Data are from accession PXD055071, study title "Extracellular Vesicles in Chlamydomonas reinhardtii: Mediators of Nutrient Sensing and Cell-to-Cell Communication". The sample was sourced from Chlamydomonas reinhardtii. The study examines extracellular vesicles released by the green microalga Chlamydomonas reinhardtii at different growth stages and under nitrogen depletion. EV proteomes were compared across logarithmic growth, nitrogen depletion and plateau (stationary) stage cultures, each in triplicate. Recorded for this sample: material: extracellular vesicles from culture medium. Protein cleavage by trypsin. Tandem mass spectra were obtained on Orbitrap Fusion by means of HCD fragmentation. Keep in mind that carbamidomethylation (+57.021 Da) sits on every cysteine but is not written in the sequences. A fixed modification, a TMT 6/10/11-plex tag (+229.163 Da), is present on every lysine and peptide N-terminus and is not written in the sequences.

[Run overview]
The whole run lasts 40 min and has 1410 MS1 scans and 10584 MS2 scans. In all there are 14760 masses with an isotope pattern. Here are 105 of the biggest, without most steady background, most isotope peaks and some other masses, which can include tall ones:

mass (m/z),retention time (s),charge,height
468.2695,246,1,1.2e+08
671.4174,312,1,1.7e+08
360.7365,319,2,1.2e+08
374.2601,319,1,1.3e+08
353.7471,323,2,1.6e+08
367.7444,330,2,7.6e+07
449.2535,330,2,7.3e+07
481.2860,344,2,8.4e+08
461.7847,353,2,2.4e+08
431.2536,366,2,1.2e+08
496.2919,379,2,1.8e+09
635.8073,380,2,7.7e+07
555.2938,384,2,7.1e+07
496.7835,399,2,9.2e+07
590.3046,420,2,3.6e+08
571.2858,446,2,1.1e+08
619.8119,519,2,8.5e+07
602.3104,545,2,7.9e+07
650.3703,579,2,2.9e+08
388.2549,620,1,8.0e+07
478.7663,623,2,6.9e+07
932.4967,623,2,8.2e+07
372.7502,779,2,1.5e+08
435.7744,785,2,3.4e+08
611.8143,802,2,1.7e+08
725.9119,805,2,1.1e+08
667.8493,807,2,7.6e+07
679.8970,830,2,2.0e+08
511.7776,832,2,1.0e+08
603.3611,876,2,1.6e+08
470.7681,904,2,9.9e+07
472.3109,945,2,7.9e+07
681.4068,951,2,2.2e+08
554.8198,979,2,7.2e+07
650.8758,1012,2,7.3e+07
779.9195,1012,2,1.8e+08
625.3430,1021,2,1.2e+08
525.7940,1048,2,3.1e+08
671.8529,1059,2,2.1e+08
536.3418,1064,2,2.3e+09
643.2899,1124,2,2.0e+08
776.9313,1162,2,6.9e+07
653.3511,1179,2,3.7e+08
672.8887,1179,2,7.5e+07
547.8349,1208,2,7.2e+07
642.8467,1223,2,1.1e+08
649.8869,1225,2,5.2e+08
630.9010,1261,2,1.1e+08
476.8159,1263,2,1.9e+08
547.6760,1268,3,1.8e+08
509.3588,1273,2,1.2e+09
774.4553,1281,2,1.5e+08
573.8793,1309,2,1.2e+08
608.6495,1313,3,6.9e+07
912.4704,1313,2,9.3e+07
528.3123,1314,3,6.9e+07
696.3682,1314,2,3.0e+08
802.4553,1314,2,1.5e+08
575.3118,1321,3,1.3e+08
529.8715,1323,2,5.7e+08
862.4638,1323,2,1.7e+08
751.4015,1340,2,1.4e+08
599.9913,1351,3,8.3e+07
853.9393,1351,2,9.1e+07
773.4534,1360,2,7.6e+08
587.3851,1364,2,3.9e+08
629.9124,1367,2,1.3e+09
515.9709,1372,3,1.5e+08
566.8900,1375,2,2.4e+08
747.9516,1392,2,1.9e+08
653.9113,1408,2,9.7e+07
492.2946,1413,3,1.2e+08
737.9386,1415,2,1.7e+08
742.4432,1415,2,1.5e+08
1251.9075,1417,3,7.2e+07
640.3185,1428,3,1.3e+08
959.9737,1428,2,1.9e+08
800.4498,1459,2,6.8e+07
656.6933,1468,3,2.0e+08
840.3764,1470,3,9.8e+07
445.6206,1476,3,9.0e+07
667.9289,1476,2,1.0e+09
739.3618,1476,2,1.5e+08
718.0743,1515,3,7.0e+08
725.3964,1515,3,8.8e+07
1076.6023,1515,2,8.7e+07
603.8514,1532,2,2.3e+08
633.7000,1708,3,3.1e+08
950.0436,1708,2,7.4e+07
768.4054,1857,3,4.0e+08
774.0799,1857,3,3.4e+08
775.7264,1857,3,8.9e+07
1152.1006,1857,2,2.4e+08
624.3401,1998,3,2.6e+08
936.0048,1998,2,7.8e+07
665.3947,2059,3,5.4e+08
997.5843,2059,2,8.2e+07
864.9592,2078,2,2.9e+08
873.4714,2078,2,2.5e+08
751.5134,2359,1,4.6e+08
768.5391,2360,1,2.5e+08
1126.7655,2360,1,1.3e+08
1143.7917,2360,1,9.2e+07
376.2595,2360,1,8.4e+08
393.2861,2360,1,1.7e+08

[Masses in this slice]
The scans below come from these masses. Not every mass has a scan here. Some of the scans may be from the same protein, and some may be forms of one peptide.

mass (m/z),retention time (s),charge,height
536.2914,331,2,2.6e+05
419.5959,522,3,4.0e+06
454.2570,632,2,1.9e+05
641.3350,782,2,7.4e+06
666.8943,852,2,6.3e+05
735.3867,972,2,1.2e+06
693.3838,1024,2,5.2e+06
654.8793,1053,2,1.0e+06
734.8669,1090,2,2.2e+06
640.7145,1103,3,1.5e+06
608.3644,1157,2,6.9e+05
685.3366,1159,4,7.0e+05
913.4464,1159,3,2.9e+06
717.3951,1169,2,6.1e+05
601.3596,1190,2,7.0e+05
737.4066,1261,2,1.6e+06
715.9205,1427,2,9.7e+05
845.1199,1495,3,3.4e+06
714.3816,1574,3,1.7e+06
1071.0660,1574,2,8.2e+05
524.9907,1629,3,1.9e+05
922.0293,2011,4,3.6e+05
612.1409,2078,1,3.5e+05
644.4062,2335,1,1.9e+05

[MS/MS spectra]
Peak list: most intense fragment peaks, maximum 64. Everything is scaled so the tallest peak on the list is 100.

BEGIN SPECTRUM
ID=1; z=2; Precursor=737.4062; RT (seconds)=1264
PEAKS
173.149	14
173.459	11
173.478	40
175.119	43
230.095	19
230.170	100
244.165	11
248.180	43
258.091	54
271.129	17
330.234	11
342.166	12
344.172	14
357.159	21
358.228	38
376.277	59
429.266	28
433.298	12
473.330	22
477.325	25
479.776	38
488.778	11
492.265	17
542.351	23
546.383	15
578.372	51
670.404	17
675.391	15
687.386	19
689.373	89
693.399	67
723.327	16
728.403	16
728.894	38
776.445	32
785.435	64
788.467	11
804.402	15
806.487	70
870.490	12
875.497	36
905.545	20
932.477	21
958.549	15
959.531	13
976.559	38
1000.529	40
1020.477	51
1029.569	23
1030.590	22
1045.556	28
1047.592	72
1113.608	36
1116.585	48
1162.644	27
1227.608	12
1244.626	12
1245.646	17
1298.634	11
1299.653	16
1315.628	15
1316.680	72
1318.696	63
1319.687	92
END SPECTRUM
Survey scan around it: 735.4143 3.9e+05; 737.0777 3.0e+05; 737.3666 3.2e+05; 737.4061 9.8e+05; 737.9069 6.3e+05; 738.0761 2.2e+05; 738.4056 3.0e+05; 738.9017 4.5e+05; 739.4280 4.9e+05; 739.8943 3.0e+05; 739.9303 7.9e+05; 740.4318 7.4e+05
Interpretation: QALQDSQLWR (confidence 99%)
Matched peaks:
m/z 175.119: y1
m/z 230.170: intact tag
m/z 330.234: a1
m/z 344.172: y2-NH3
m/z 358.228: b1
m/z 429.266: b2
m/z 542.351: b3
m/z 670.404: b4
m/z 689.373: y5
m/z 728.403: parent-H2O++
m/z 728.894: parent-NH3++
m/z 785.435: b5
m/z 804.402: y6
m/z 1000.529: b7
m/z 1045.556: y8
m/z 1113.608: b8
m/z 1116.585: y9

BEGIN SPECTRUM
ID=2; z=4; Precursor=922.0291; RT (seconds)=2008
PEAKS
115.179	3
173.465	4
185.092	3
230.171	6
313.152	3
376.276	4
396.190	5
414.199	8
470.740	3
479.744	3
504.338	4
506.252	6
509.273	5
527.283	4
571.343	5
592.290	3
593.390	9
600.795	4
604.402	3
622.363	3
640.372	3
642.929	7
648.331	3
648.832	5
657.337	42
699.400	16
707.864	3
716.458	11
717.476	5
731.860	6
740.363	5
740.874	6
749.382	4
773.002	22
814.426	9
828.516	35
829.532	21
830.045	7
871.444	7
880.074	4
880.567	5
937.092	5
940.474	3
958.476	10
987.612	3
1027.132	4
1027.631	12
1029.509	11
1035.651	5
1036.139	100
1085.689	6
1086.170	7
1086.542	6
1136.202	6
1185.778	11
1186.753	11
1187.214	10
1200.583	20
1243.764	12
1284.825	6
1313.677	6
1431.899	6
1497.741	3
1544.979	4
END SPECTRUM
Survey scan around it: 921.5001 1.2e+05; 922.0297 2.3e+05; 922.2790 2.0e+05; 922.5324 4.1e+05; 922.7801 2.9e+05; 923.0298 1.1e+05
Interpretation: INNQN[Deamidated]GSAGNLTTVPTNTILFVKPNLGAK (confidence 99%)
Matched peaks:
m/z 230.171: intact tag
m/z 313.152: internal PTN
m/z 376.276: y1
m/z 414.199: internal PTNT
m/z 504.338: y3
m/z 527.283: internal PTNTI
m/z 571.343: b3
m/z 593.390: y7++
m/z 604.402: internal FVK
m/z 640.372: internal PTNTIL
m/z 642.929: y8++
m/z 699.400: b4
m/z 716.458: y9++
m/z 773.002: y10++
m/z 814.426: b5
m/z 828.516: y6
m/z 829.532: y11++
m/z 871.444: b6
m/z 880.074: y12++
m/z 937.092: y13++
m/z 940.474: b7-H2O
m/z 958.476: b7
m/z 987.612: y14++
m/z 1027.132: y15-H2O++
m/z 1027.631: y15-NH3++
m/z 1029.509: b8
m/z 1036.139: y15++
m/z 1085.689: y16++
m/z 1086.542: b9
m/z 1136.202: y17++
m/z 1185.778: y7
m/z 1200.583: b10
m/z 1284.825: y8
m/z 1313.677: b11
m/z 1431.899: y9
m/z 1497.741: b13-H2O
m/z 1544.979: y10

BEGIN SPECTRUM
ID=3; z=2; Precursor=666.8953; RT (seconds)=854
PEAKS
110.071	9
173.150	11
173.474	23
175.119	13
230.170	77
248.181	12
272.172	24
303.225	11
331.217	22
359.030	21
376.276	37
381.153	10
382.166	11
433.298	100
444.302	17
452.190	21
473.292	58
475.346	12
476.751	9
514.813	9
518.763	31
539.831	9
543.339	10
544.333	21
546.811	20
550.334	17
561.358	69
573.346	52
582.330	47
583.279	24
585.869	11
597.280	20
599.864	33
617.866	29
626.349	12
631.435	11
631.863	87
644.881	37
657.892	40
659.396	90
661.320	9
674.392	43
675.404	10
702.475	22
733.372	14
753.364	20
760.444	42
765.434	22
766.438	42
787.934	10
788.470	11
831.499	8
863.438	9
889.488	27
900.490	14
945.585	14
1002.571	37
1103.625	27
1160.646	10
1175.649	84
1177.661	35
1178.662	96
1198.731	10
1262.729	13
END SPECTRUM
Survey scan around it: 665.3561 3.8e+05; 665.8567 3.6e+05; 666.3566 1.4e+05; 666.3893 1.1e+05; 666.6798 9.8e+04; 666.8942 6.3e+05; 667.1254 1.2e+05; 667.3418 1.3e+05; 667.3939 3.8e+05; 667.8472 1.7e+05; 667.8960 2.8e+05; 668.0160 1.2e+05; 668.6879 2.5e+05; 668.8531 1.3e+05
Interpretation: TLETPEGK (confidence 99%)
Matched peaks:
m/z 230.170: intact tag
m/z 303.225: a1
m/z 331.217: b1
m/z 376.276: y1
m/z 433.298: y2
m/z 444.302: b2
m/z 544.333: y3-H2O
m/z 573.346: b3
m/z 657.892: parent-H2O++
m/z 659.396: y4
m/z 674.392: b4
m/z 760.444: y5
m/z 889.488: y6
m/z 900.490: b6
m/z 1002.571: y7

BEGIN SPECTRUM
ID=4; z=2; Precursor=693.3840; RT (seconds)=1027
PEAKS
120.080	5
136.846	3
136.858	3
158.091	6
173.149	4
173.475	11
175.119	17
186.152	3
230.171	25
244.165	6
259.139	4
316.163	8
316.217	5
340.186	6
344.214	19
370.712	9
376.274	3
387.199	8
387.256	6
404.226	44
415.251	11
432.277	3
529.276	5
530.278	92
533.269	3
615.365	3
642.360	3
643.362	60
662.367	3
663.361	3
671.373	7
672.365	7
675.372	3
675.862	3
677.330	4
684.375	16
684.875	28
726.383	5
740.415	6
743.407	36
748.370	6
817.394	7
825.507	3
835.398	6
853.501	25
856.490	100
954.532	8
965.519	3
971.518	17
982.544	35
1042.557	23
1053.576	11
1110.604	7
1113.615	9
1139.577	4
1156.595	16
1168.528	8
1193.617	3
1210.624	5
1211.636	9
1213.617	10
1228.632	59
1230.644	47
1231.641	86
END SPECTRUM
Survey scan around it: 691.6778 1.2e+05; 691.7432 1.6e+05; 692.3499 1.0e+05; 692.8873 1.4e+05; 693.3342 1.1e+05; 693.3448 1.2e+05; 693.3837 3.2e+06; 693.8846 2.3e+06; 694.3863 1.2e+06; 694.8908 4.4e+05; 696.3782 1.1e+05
Interpretation: NADLPLEAGTR (confidence 99%)
Matched peaks:
m/z 158.091: y1-NH3
m/z 175.119: y1
m/z 230.171: intact tag
m/z 259.139: y2-NH3
m/z 316.163: y3-NH3
m/z 316.217: a1
m/z 340.186: internal PLE
m/z 344.214: b1
m/z 387.199: y4-NH3
m/z 387.256: a2
m/z 404.226: y4
m/z 415.251: b2
m/z 530.278: b3
m/z 533.269: y5
m/z 615.365: a4
m/z 643.362: b4
m/z 684.375: parent-H2O++
m/z 684.875: parent-NH3++
m/z 726.383: y7-NH3
m/z 740.415: b5
m/z 743.407: y7
m/z 825.507: a6
m/z 853.501: b6
m/z 856.490: y8
m/z 965.519: b7-NH3
m/z 971.518: y9
m/z 982.544: b7
m/z 1042.557: y10
m/z 1053.576: b8
m/z 1110.604: b9

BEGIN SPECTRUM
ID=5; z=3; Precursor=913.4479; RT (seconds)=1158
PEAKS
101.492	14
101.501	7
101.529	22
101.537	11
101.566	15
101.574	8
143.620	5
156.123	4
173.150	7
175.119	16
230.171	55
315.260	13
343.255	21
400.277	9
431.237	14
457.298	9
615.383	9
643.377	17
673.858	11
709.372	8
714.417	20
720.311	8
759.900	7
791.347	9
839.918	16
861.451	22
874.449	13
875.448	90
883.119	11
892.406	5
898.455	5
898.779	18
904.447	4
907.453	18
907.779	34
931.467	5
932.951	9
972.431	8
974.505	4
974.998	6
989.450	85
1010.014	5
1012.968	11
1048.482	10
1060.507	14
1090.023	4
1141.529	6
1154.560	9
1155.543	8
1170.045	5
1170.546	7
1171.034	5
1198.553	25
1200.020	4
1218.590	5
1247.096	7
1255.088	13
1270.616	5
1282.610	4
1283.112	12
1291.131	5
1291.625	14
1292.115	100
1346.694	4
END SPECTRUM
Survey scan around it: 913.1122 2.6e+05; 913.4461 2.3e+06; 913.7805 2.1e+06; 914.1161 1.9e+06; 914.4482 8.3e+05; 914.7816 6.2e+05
Interpretation: LGGWACGECTAKPTACEQQR (confidence 99%)
Matched peaks:
m/z 175.119: y1
m/z 230.171: intact tag
m/z 315.260: a1
m/z 343.255: b1
m/z 400.277: b2
m/z 431.237: y3
m/z 457.298: b3
m/z 615.383: a4
m/z 643.377: b4
m/z 673.858: y9++
m/z 709.372: y10++
m/z 714.417: b5
m/z 720.311: y5
m/z 759.900: y11++
m/z 791.347: y6
m/z 839.918: y12++
m/z 874.449: b6
m/z 875.448: b12++
m/z 892.406: y7
m/z 904.447: y13++
m/z 907.453: parent-H2O+++
m/z 907.779: parent-NH3+++
m/z 931.467: b7
m/z 932.951: y14++
m/z 972.431: y8-NH3
m/z 974.505: b14++
m/z 989.450: y8
m/z 1010.014: b15++
m/z 1012.968: y15++
m/z 1048.482: y16++
m/z 1060.507: b8
m/z 1090.023: b16++
m/z 1141.529: y17++
m/z 1154.560: b17++
m/z 1170.045: y18++
m/z 1170.546: y18++ isotope
m/z 1198.553: y19++
m/z 1218.590: b18++
m/z 1282.610: b19++
m/z 1283.112: b19++ isotope
m/z 1346.694: y9

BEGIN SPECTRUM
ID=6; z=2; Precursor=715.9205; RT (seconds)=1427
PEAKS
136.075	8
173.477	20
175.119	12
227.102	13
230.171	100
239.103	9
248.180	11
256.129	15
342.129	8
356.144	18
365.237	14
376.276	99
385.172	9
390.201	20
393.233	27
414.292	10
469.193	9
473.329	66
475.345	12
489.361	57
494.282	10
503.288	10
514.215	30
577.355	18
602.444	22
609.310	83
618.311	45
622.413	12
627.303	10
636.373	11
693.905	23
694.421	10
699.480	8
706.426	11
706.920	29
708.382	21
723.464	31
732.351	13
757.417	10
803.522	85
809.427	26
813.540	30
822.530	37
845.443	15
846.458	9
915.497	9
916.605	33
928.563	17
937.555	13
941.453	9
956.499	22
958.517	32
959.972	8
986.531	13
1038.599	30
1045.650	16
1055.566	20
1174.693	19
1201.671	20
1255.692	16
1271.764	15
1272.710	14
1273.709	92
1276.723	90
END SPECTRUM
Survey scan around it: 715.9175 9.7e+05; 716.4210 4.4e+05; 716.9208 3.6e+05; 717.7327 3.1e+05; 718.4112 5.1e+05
Interpretation: YTDVTFVK (confidence 99%)
Matched peaks:
m/z 136.075: imm Y
m/z 230.171: intact tag
m/z 365.237: a1
m/z 376.276: y1
m/z 393.233: b1
m/z 475.345: y2
m/z 494.282: b2
m/z 609.310: b3
m/z 622.413: y3
m/z 706.426: y4-NH3
m/z 706.920: parent-H2O++
m/z 708.382: b4
m/z 723.464: y4
m/z 809.427: b5
m/z 822.530: y5
m/z 937.555: y6
m/z 956.499: b6
m/z 1038.599: y7
m/z 1055.566: b7
Probably mixed in: CIDNLLPK (2+, m/z 715.93): y2 473.329, b2 503.288, b3 618.311, b4 732.351, y5 813.540, b5 845.443, y6 928.563

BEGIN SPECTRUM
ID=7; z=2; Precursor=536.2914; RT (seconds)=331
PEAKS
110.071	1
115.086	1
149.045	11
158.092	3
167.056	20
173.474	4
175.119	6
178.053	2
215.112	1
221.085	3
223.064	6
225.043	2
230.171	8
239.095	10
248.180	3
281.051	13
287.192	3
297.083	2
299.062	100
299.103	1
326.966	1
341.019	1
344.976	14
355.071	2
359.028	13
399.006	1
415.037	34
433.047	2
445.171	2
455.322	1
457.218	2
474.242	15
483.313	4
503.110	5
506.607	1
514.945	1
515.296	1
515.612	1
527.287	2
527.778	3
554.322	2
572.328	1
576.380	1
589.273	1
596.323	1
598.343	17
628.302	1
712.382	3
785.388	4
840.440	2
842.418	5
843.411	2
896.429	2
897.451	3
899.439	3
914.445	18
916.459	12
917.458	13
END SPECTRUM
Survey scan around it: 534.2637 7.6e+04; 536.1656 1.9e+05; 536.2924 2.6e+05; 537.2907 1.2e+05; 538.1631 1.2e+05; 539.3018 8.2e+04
Interpretation: GPVDNQGR (confidence 99%)
Matched peaks:
m/z 158.092: y1-NH3
m/z 175.119: y1
m/z 215.112: y2-NH3
m/z 230.171: intact tag
m/z 287.192: b1
m/z 455.322: a3
m/z 457.218: y4-NH3
m/z 474.242: y4
m/z 483.313: b3
m/z 527.287: parent-H2O++
m/z 527.778: parent-NH3++
m/z 589.273: y5
m/z 598.343: b4
m/z 712.382: b5
m/z 785.388: y7
m/z 840.440: b6

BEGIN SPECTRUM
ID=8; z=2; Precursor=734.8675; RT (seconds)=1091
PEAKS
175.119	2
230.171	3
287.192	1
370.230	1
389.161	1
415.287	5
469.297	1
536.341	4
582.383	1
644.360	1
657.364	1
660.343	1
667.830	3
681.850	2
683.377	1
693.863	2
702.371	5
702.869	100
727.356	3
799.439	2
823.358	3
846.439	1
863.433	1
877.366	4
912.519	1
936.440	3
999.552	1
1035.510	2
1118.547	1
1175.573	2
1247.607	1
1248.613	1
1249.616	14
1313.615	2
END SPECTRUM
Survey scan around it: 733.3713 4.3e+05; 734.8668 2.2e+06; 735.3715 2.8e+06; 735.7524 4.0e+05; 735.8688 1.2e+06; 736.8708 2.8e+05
Interpretation: GM[Oxidation]VLGCLSCAR (confidence 90%)
Matched peaks:
m/z 175.119: y1
m/z 230.171: intact tag
m/z 287.192: b1
m/z 370.230: b2-CH4SO
m/z 389.161: y3-NH3
m/z 469.297: b3-CH4SO
m/z 582.383: b4-CH4SO
m/z 702.869: parent-CH4SO++
m/z 799.439: b6-CH4SO
m/z 823.358: y7
m/z 863.433: b6
m/z 912.519: b7-CH4SO
m/z 936.440: y8
m/z 999.552: b8-CH4SO
m/z 1035.510: y9
m/z 1118.547: y10-CH4SO

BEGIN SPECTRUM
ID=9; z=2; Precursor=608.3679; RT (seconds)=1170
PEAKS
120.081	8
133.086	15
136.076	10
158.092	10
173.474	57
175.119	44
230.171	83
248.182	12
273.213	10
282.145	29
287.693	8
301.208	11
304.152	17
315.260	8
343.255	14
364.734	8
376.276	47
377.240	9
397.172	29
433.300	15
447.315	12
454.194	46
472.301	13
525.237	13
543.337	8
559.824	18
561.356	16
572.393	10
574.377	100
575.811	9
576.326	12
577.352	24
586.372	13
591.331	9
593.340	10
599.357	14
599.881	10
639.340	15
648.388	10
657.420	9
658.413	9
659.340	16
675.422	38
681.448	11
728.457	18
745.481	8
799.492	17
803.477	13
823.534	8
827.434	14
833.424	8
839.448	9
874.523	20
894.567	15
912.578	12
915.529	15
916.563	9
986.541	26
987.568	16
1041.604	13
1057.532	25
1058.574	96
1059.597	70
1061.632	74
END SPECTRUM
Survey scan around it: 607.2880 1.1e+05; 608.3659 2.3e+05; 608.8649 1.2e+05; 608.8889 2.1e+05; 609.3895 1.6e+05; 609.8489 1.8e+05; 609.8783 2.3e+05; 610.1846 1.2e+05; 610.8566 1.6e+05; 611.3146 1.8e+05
Interpretation: AALTAAALER (confidence 85%) or other (confidence 15%)
Matched peaks:
m/z 158.092: y1-NH3
m/z 175.119: y1
m/z 230.171: intact tag
m/z 273.213: a1
m/z 301.208: b1
m/z 586.372: b4
m/z 599.357: parent-H2O++
m/z 657.420: b5
m/z 728.457: b6
m/z 799.492: b7
m/z 894.567: b8-H2O
m/z 912.578: b8
m/z 915.529: y9
m/z 1041.604: b9

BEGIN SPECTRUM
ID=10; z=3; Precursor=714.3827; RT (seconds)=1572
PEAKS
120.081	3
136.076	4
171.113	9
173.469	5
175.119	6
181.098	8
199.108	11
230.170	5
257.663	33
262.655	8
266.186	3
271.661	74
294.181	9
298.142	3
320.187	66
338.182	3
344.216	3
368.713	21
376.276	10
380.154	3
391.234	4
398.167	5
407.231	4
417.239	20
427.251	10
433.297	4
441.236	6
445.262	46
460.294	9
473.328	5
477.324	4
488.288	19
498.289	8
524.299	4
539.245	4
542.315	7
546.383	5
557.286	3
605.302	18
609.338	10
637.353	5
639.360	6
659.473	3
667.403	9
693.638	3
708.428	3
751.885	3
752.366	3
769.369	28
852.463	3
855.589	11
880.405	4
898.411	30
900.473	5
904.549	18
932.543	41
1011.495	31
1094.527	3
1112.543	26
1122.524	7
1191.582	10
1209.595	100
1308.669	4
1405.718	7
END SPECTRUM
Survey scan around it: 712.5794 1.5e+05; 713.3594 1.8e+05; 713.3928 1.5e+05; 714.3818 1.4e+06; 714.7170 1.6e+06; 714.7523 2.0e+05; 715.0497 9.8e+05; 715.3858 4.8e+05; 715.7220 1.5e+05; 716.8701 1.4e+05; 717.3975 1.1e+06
Interpretation: NTPPPPVPTLECGTLYR (confidence 99%)
Matched peaks:
m/z 136.076: imm Y
m/z 171.113: internal TP-CO
m/z 175.119: y1
m/z 181.098: internal TP-H2O
m/z 199.108: internal TP
m/z 230.170: intact tag
m/z 294.181: internal PPV
m/z 338.182: y2
m/z 344.216: b1
m/z 391.234: internal PPPV
m/z 427.251: b2-H2O
m/z 441.236: internal PTLE
m/z 445.262: b2
m/z 488.288: internal PPPPV
m/z 524.299: b3-H2O
m/z 542.315: b3
m/z 605.302: y10++
m/z 609.338: y5
m/z 637.353: internal PVPTLE
m/z 751.885: y13++
m/z 769.369: y6
m/z 880.405: y7-H2O
m/z 898.411: y7
m/z 904.549: a7
m/z 932.543: b7
m/z 1011.495: y8
m/z 1094.527: y9-H2O
m/z 1112.543: y9
m/z 1191.582: y10-H2O
m/z 1209.595: y10
m/z 1308.669: y11
m/z 1405.718: y12

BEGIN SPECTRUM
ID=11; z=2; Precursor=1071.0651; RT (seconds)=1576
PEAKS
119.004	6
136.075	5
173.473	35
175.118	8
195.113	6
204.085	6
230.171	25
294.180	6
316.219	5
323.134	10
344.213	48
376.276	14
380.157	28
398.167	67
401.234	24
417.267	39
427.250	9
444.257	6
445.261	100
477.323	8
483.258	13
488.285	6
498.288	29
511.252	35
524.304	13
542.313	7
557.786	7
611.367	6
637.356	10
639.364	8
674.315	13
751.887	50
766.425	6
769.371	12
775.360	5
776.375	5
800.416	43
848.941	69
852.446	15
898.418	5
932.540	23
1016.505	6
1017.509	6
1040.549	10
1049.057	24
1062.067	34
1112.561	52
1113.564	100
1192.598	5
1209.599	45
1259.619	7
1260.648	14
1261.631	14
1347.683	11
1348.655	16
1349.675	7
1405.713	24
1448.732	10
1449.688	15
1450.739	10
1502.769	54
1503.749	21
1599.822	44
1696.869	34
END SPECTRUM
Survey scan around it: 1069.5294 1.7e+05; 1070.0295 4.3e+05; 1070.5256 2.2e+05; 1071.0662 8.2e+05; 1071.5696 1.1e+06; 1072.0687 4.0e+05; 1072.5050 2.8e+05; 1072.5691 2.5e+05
The same neutral mass as scan 10, in a different charge state and at about the same time. Recurring here: scan 10's b3, b7, y1, y6, y7, y10, y12 and y13++.
Interpretation: NTPPPPVPTLECGTLYR (confidence 99%)
Matched peaks:
m/z 136.075: imm Y
m/z 175.118: y1
m/z 195.113: internal PP
m/z 230.171: intact tag
m/z 294.180: internal PPV
m/z 316.219: a1
m/z 344.213: b1
m/z 417.267: a2
m/z 427.250: b2-H2O
m/z 445.261: b2
m/z 488.285: internal PPPPV
m/z 524.304: b3-H2O
m/z 542.313: b3
m/z 611.367: a4
m/z 637.356: internal PVPTLE
m/z 639.364: b4
m/z 751.887: y13++
m/z 769.371: y6
m/z 800.416: y14++
m/z 848.941: y15++
m/z 898.418: y7
m/z 932.540: b7
m/z 1062.067: parent-H2O++
m/z 1209.599: y10
m/z 1405.713: y12
m/z 1502.769: y13
m/z 1599.822: y14
m/z 1696.869: y15

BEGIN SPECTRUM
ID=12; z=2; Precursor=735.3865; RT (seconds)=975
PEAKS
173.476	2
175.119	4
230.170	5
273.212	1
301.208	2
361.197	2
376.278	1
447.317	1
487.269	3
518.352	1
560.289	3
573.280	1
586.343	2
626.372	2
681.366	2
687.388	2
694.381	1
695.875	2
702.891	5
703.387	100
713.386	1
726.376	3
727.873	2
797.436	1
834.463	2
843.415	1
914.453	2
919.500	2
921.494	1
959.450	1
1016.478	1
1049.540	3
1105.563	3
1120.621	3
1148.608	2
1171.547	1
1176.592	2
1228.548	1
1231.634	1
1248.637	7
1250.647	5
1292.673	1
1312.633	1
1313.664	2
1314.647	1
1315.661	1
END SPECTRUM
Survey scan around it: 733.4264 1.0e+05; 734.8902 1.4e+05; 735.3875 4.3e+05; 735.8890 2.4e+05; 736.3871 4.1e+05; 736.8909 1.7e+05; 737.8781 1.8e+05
Interpretation: AGEVTFSQVM[Oxidation]R (confidence 90%)
Matched peaks:
m/z 175.119: y1
m/z 230.170: intact tag
m/z 273.212: a1
m/z 301.208: b1
m/z 487.269: b3
m/z 586.343: b4
m/z 687.388: b5
m/z 703.387: parent-CH4SO++
m/z 726.376: parent-H2O++
m/z 834.463: b6
m/z 919.500: y8-CH4SO
m/z 921.494: b7
m/z 1049.540: b8
m/z 1105.563: y10-CH4SO
m/z 1120.621: a9
m/z 1148.608: b9

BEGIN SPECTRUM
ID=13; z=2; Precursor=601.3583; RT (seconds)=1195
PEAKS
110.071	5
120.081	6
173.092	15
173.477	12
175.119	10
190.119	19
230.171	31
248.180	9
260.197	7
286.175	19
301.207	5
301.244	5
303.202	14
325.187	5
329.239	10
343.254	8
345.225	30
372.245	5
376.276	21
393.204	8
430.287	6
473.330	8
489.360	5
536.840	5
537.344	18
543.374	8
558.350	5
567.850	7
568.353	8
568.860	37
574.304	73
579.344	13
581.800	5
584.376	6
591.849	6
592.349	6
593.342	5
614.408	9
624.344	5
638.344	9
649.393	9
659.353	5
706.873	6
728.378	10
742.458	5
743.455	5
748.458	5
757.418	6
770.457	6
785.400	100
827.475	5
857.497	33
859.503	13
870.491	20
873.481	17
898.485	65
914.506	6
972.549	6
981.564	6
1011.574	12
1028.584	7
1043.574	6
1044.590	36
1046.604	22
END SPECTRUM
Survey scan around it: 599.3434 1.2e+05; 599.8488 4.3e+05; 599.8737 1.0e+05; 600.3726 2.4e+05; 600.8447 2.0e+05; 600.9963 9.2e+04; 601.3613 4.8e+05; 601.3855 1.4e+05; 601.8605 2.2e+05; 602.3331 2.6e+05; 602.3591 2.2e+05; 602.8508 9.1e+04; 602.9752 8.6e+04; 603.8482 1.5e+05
Interpretation: VTLAQDLGR (confidence 99%)
Matched peaks:
m/z 175.119: y1
m/z 230.171: intact tag
m/z 301.244: a1
m/z 329.239: b1
m/z 345.225: y3
m/z 430.287: b2
m/z 543.374: b3
m/z 592.349: parent-H2O++
m/z 614.408: b4
m/z 659.353: y6
m/z 857.497: b6
m/z 873.481: y8

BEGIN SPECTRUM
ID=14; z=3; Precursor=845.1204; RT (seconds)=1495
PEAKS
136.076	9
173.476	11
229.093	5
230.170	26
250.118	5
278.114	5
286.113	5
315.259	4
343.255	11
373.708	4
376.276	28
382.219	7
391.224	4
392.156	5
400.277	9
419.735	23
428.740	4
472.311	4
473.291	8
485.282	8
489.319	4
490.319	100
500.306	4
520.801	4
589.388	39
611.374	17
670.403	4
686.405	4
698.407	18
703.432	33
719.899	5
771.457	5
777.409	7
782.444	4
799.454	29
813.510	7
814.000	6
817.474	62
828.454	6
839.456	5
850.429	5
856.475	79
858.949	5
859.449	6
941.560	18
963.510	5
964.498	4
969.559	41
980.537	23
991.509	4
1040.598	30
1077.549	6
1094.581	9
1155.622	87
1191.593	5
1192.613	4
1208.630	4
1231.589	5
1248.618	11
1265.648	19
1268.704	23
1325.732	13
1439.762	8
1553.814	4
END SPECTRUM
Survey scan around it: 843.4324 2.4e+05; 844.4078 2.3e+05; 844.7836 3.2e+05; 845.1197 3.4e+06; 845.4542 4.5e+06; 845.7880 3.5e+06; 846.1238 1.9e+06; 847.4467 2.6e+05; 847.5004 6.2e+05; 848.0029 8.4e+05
Interpretation: LGPNSTGIADLGNNYNNVNK (confidence 99%)
Matched peaks:
m/z 136.076: imm Y
m/z 229.093: internal NN
m/z 230.170: intact tag
m/z 250.118: internal NY-CO
m/z 278.114: internal NY
m/z 286.113: internal GNN
m/z 315.259: a1
m/z 343.255: b1
m/z 376.276: y1
m/z 392.156: internal NNY
m/z 400.277: b2
m/z 472.311: y2-H2O
m/z 473.291: y2-NH3
m/z 490.319: y2
m/z 589.388: y3
m/z 611.374: b4
m/z 686.405: y4-NH3
m/z 698.407: b5
m/z 703.432: y4
m/z 771.457: a6
m/z 799.454: b6
m/z 817.474: y5
m/z 856.475: b7
m/z 858.949: y14-H2O++
m/z 859.449: y14-NH3++
m/z 941.560: a8
m/z 963.510: y6-NH3
m/z 969.559: b8
m/z 980.537: y6
m/z 1040.598: b9
m/z 1077.549: y7-NH3
m/z 1094.581: y7
m/z 1155.622: b10
m/z 1191.593: y8-NH3
m/z 1208.630: y8
m/z 1248.618: y9-NH3
m/z 1265.648: y9
m/z 1268.704: b11
m/z 1325.732: b12
m/z 1439.762: b13
m/z 1553.814: b14

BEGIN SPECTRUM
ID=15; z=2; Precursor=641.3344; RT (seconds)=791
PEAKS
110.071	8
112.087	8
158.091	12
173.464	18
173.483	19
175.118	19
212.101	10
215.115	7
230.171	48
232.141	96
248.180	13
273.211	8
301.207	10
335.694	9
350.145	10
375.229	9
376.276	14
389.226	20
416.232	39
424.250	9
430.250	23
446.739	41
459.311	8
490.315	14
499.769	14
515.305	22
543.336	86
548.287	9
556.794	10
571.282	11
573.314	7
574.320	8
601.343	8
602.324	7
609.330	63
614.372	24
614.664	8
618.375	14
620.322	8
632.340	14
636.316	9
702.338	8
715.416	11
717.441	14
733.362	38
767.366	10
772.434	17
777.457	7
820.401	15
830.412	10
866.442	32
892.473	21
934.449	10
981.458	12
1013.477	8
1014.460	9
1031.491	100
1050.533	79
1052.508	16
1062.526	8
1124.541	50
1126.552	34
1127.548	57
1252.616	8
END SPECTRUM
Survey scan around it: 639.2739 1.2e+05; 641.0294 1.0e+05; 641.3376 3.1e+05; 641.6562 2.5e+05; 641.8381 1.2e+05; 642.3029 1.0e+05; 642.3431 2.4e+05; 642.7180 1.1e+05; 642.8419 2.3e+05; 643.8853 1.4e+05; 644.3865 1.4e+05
Interpretation: ADVVTGYDGR (confidence 99%)
Matched peaks:
m/z 112.087: imm R-NH3
m/z 158.091: y1-NH3
m/z 175.118: y1
m/z 215.115: y2-NH3
m/z 230.171: intact tag
m/z 232.141: y2
m/z 273.211: a1
m/z 301.207: b1
m/z 416.232: b2
m/z 515.305: b3
m/z 614.372: b4
m/z 632.340: parent-H2O++
m/z 715.416: b5
m/z 767.366: y7
m/z 772.434: b6
m/z 866.442: y8
m/z 981.458: y9
m/z 1050.533: b8

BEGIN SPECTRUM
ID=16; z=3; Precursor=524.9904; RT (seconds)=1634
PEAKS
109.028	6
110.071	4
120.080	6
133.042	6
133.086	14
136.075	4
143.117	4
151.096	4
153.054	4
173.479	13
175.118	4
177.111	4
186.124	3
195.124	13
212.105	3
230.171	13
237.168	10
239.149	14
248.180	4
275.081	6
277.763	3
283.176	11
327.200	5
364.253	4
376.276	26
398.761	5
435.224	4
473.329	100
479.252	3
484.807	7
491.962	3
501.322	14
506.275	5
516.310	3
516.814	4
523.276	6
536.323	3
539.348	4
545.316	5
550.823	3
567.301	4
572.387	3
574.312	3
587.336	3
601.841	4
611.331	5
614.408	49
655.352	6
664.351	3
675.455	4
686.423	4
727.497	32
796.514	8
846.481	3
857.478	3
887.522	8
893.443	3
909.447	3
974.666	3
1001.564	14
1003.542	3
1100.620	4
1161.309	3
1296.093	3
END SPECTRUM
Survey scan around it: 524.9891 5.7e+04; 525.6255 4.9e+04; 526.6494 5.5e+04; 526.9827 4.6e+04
Interpretation: TVALLCNVPK (confidence 99%)
Matched peaks:
m/z 133.042: imm C(cam)
m/z 230.171: intact tag
m/z 237.168: y2++
m/z 275.081: internal CN
m/z 376.276: y1
m/z 473.329: y2
m/z 501.322: b3
m/z 614.408: b4
m/z 727.497: b5
m/z 887.522: b6
m/z 1001.564: b7

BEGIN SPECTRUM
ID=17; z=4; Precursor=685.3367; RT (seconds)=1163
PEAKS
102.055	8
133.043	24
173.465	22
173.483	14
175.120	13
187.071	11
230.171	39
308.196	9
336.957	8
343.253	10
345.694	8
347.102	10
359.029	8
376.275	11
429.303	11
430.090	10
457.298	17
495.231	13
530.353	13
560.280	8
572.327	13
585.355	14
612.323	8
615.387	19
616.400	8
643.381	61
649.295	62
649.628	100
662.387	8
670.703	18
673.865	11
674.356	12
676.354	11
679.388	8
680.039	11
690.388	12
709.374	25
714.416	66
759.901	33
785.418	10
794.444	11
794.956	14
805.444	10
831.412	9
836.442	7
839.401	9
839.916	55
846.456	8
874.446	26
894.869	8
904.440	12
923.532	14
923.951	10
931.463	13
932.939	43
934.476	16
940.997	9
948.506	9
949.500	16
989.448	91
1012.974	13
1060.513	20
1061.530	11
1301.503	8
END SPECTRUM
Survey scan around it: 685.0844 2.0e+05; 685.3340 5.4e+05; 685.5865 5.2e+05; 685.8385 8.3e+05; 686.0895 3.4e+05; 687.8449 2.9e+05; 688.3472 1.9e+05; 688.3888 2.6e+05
Same neutral mass as scan 5, in a different charge state and at about the same time. Recurring here: scan 5's y8, y9++, y10++, y11++, y12++, y13++, y14++ and y15++.
Interpretation: LGGWACGECTAKPTACEQQR (confidence 99%)
Matched peaks:
m/z 102.055: imm E
m/z 133.043: imm C(cam)
m/z 175.120: y1
m/z 187.071: internal GE
m/z 230.171: intact tag
m/z 343.253: b1
m/z 347.102: internal CGE
m/z 429.303: a3
m/z 457.298: b3
m/z 495.231: y8++
m/z 530.353: internal TAK
m/z 560.280: y4
m/z 615.387: a4
m/z 643.381: b4
m/z 673.865: y9++
m/z 709.374: y10++
m/z 714.416: b5
m/z 759.901: y11++
m/z 831.412: y12-NH3++
m/z 839.916: y12++
m/z 846.456: a6
m/z 874.446: b6
m/z 904.440: y13++
m/z 923.951: y14-H2O++
m/z 931.463: b7
m/z 932.939: y14++
m/z 989.448: y8
m/z 1012.974: y15++
m/z 1060.513: b8

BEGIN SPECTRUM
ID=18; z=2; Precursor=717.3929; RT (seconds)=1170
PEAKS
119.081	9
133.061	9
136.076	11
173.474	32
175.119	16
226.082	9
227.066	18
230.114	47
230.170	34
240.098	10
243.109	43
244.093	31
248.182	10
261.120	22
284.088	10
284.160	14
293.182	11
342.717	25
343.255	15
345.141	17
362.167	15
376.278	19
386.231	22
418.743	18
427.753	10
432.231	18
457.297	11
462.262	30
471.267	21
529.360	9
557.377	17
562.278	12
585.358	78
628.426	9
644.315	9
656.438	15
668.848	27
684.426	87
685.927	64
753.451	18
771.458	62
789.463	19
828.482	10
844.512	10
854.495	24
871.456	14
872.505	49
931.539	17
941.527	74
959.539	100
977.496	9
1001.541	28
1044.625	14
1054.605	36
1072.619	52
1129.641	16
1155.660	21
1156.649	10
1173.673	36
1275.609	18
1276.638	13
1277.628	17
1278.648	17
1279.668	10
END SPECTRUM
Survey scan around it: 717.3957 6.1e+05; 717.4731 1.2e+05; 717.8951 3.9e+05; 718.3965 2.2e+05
Interpretation: LNQVSTSLTQN (confidence 99%)
Matched peaks:
m/z 133.061: y1
m/z 230.114: internal TQ
m/z 230.170: intact tag
m/z 243.109: y2-H2O
m/z 244.093: y2-NH3
m/z 261.120: y2
m/z 343.255: b1
m/z 345.141: y3-NH3
m/z 362.167: y3
m/z 457.297: b2
m/z 562.278: y5
m/z 585.358: b3
m/z 684.426: b4
m/z 753.451: b5-H2O
m/z 771.458: b5
m/z 844.512: a6
m/z 854.495: b6-H2O
m/z 872.505: b6
m/z 931.539: a7
m/z 941.527: b7-H2O
m/z 959.539: b7
m/z 977.496: y9
m/z 1044.625: a8
m/z 1054.605: b8-H2O
m/z 1072.619: b8
m/z 1155.660: b9-H2O
m/z 1156.649: b9-NH3
m/z 1173.673: b9

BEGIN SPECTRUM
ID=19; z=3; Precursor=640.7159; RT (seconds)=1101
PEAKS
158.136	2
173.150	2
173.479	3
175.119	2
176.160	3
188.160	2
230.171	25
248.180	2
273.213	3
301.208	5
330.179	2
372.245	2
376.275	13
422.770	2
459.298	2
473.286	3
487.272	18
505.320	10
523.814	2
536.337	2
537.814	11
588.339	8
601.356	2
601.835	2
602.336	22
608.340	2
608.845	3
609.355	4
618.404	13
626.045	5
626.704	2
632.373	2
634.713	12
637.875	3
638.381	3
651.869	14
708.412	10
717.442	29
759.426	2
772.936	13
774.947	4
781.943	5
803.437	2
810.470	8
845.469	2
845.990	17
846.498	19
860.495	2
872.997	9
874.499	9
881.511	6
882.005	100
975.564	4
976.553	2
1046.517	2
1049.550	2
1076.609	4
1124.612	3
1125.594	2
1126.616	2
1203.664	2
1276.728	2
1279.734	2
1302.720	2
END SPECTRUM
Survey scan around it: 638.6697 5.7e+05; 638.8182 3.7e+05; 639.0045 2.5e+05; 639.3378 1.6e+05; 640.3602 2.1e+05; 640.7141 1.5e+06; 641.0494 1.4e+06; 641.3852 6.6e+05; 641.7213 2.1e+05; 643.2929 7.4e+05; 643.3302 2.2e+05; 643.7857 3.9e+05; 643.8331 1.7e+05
Interpretation: AADKTEEVLEK (confidence 99%)
Matched peaks:
m/z 230.171: intact tag
m/z 273.213: a1
m/z 301.208: b1
m/z 372.245: b2
m/z 376.275: y1
m/z 422.770: b4++
m/z 473.286: b5++
m/z 487.272: b3
m/z 505.320: y2
m/z 537.814: b6++
m/z 602.336: b7++
m/z 618.404: y3
m/z 634.713: parent-H2O+++
m/z 651.869: b8++
m/z 708.412: b9++
m/z 717.442: y8++
m/z 772.936: b10++
m/z 774.947: y9++
m/z 810.470: y10++
m/z 975.564: y6
m/z 1076.609: y7
m/z 1203.664: b7
m/z 1302.720: b8

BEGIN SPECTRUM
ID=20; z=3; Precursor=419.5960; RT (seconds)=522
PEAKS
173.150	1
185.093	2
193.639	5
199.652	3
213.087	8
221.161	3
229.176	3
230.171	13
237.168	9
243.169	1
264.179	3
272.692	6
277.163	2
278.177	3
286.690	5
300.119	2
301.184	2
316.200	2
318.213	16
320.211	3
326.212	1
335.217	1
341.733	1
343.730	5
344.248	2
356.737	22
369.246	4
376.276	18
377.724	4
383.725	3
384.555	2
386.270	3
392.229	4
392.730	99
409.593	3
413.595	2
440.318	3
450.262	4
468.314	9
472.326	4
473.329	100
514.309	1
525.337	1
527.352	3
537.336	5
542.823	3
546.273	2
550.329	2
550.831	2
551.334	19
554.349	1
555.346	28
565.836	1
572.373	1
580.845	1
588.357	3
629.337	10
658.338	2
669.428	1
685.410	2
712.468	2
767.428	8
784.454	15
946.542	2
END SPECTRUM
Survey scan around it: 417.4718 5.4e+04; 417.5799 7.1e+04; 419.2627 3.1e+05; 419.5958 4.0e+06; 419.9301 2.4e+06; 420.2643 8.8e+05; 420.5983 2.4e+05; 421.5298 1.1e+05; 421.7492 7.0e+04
Interpretation: RVSPDPK (confidence 99%)
Matched peaks:
m/z 185.093: internal SP
m/z 193.639: b1++
m/z 213.087: internal PD
m/z 230.171: intact tag
m/z 237.168: y2++
m/z 278.177: b3-NH3++
m/z 286.690: b3++
m/z 300.119: internal SPD
m/z 326.212: b4-H2O++
m/z 335.217: b4++
m/z 376.276: y1
m/z 383.725: b5-H2O++
m/z 386.270: b1
m/z 392.730: b5++
m/z 413.595: parent-H2O+++
m/z 468.314: b2-NH3
m/z 473.329: y2
m/z 555.346: b3-NH3
m/z 572.373: b3
m/z 588.357: y3
m/z 669.428: b4
m/z 685.410: y4
m/z 767.428: b5-NH3
m/z 784.454: b5

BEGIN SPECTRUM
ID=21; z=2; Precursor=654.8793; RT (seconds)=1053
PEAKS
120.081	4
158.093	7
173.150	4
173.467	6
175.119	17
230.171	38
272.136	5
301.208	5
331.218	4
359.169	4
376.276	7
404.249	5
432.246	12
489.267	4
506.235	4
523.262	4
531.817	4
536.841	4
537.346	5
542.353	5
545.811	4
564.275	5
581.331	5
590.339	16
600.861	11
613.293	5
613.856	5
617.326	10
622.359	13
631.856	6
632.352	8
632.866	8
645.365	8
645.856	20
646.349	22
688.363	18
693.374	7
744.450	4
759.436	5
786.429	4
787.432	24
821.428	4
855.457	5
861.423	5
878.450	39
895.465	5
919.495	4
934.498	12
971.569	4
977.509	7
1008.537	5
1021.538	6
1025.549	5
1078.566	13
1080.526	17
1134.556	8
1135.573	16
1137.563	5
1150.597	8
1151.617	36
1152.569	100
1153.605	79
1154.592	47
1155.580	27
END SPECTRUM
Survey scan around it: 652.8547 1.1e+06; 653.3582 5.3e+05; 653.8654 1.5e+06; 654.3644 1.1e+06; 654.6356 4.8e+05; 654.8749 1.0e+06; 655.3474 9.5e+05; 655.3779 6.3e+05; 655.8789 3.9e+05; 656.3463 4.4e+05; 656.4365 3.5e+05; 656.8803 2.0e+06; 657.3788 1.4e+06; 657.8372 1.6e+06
Interpretation: AIQLTNTYR (confidence 90%)
Matched peaks:
m/z 158.093: y1-NH3
m/z 175.119: y1
m/z 230.171: intact tag
m/z 301.208: b1
m/z 542.353: b3
m/z 878.450: y7-NH3
m/z 895.465: y7
m/z 971.569: b7
m/z 1008.537: y8

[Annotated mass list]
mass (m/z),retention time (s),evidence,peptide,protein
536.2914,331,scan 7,GPVDNQGR,Peptidase C1A papain C-terminal domain-containing protein (A0A2K3CNP0)
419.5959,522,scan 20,RVSPDPK,Chitin-binding type-4 domain-containing protein (A0A2K3DNH4)
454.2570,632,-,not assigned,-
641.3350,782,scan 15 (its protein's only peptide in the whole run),ADVVTGYDGR,GBP1 (rests on one peptide)
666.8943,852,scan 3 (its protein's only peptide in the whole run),TLETPEGK,RNA 3'-terminal-phosphate cyclase (ATP) (A0A2K3E872) (rests on one peptide)
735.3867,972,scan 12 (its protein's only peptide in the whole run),AGEVTFSQVM[Oxidation]R,RRM domain-containing protein (A8HQ72) (rests on one peptide)
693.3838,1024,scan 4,NADLPLEAGTR,Peptidase C1A papain C-terminal domain-containing protein (A0A2K3CNP0)
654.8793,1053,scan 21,AIQLTNTYR,rps2
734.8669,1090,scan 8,GM[Oxidation]VLGCLSCAR,Chitin-binding type-4 domain-containing protein (A0A2K3DNH4)
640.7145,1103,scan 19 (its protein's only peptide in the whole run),AADKTEEVLEK,Long-chain-fatty-acid--CoA ligase (A0A2K3CZB8) (rests on one peptide)
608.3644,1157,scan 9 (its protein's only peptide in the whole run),AALTAAALER,BP28 C-terminal domain-containing protein (A0A2K3D6D3) (rests on one peptide)
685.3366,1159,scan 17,LGGWACGECTAKPTACEQQR,Chitin-binding type-4 domain-containing protein (A0A2K3DNH4)
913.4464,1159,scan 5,LGGWACGECTAKPTACEQQR,Chitin-binding type-4 domain-containing protein (A0A2K3DNH4)
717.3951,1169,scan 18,LNQVSTSLTQN,rps2
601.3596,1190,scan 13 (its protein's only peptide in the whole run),VTLAQDLGR,Brix domain-containing protein (A0A2K3DB62) (rests on one peptide)
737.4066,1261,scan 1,QALQDSQLWR,Peptidase C1A papain C-terminal domain-containing protein (A0A2K3CNP0)
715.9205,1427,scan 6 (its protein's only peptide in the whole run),YTDVTFVK,TRXo (rests on one peptide)
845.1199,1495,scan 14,LGPNSTGIADLGNNYNNVNK,rps2
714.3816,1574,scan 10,NTPPPPVPTLECGTLYR,Peptidase C1A papain C-terminal domain-containing protein (A0A2K3CNP0)
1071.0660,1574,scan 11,NTPPPPVPTLECGTLYR,Peptidase C1A papain C-terminal domain-containing protein (A0A2K3CNP0)
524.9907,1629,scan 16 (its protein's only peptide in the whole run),TVALLCNVPK,Uncharacterized protein (A8JG73) (rests on one peptide)
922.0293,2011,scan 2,INNQN[Deamidated]GSAGNLTTVPTNTILFVKPNLGAK,rps2
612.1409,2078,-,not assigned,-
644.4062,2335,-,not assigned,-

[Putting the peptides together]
- Scans 1, 4, 7, 10 and 11: 4 peptides of Peptidase C1A papain C-terminal domain-containing protein (CHLRE_17g697300v5, A0A2K3CNP0). These scans cover residues 341-351, 360-376, 703-710 and 1105-1114 of its 2118 residues.
- Scans 2, 14, 18 and 21: 4 peptides of Small ribosomal subunit protein uS2c (rps2, A0A218N8X3). These scans cover residues 118-137, 174-184, 239-267 and 552-560 of its 910 residues.
- Scans 5, 8, 17 and 20: 3 peptides of Chitin-binding type-4 domain-containing protein (CHLRE_06g273100v5, A0A2K3DNH4). These scans cover residues 137-143, 367-377 and 441-460 of its 493 residues.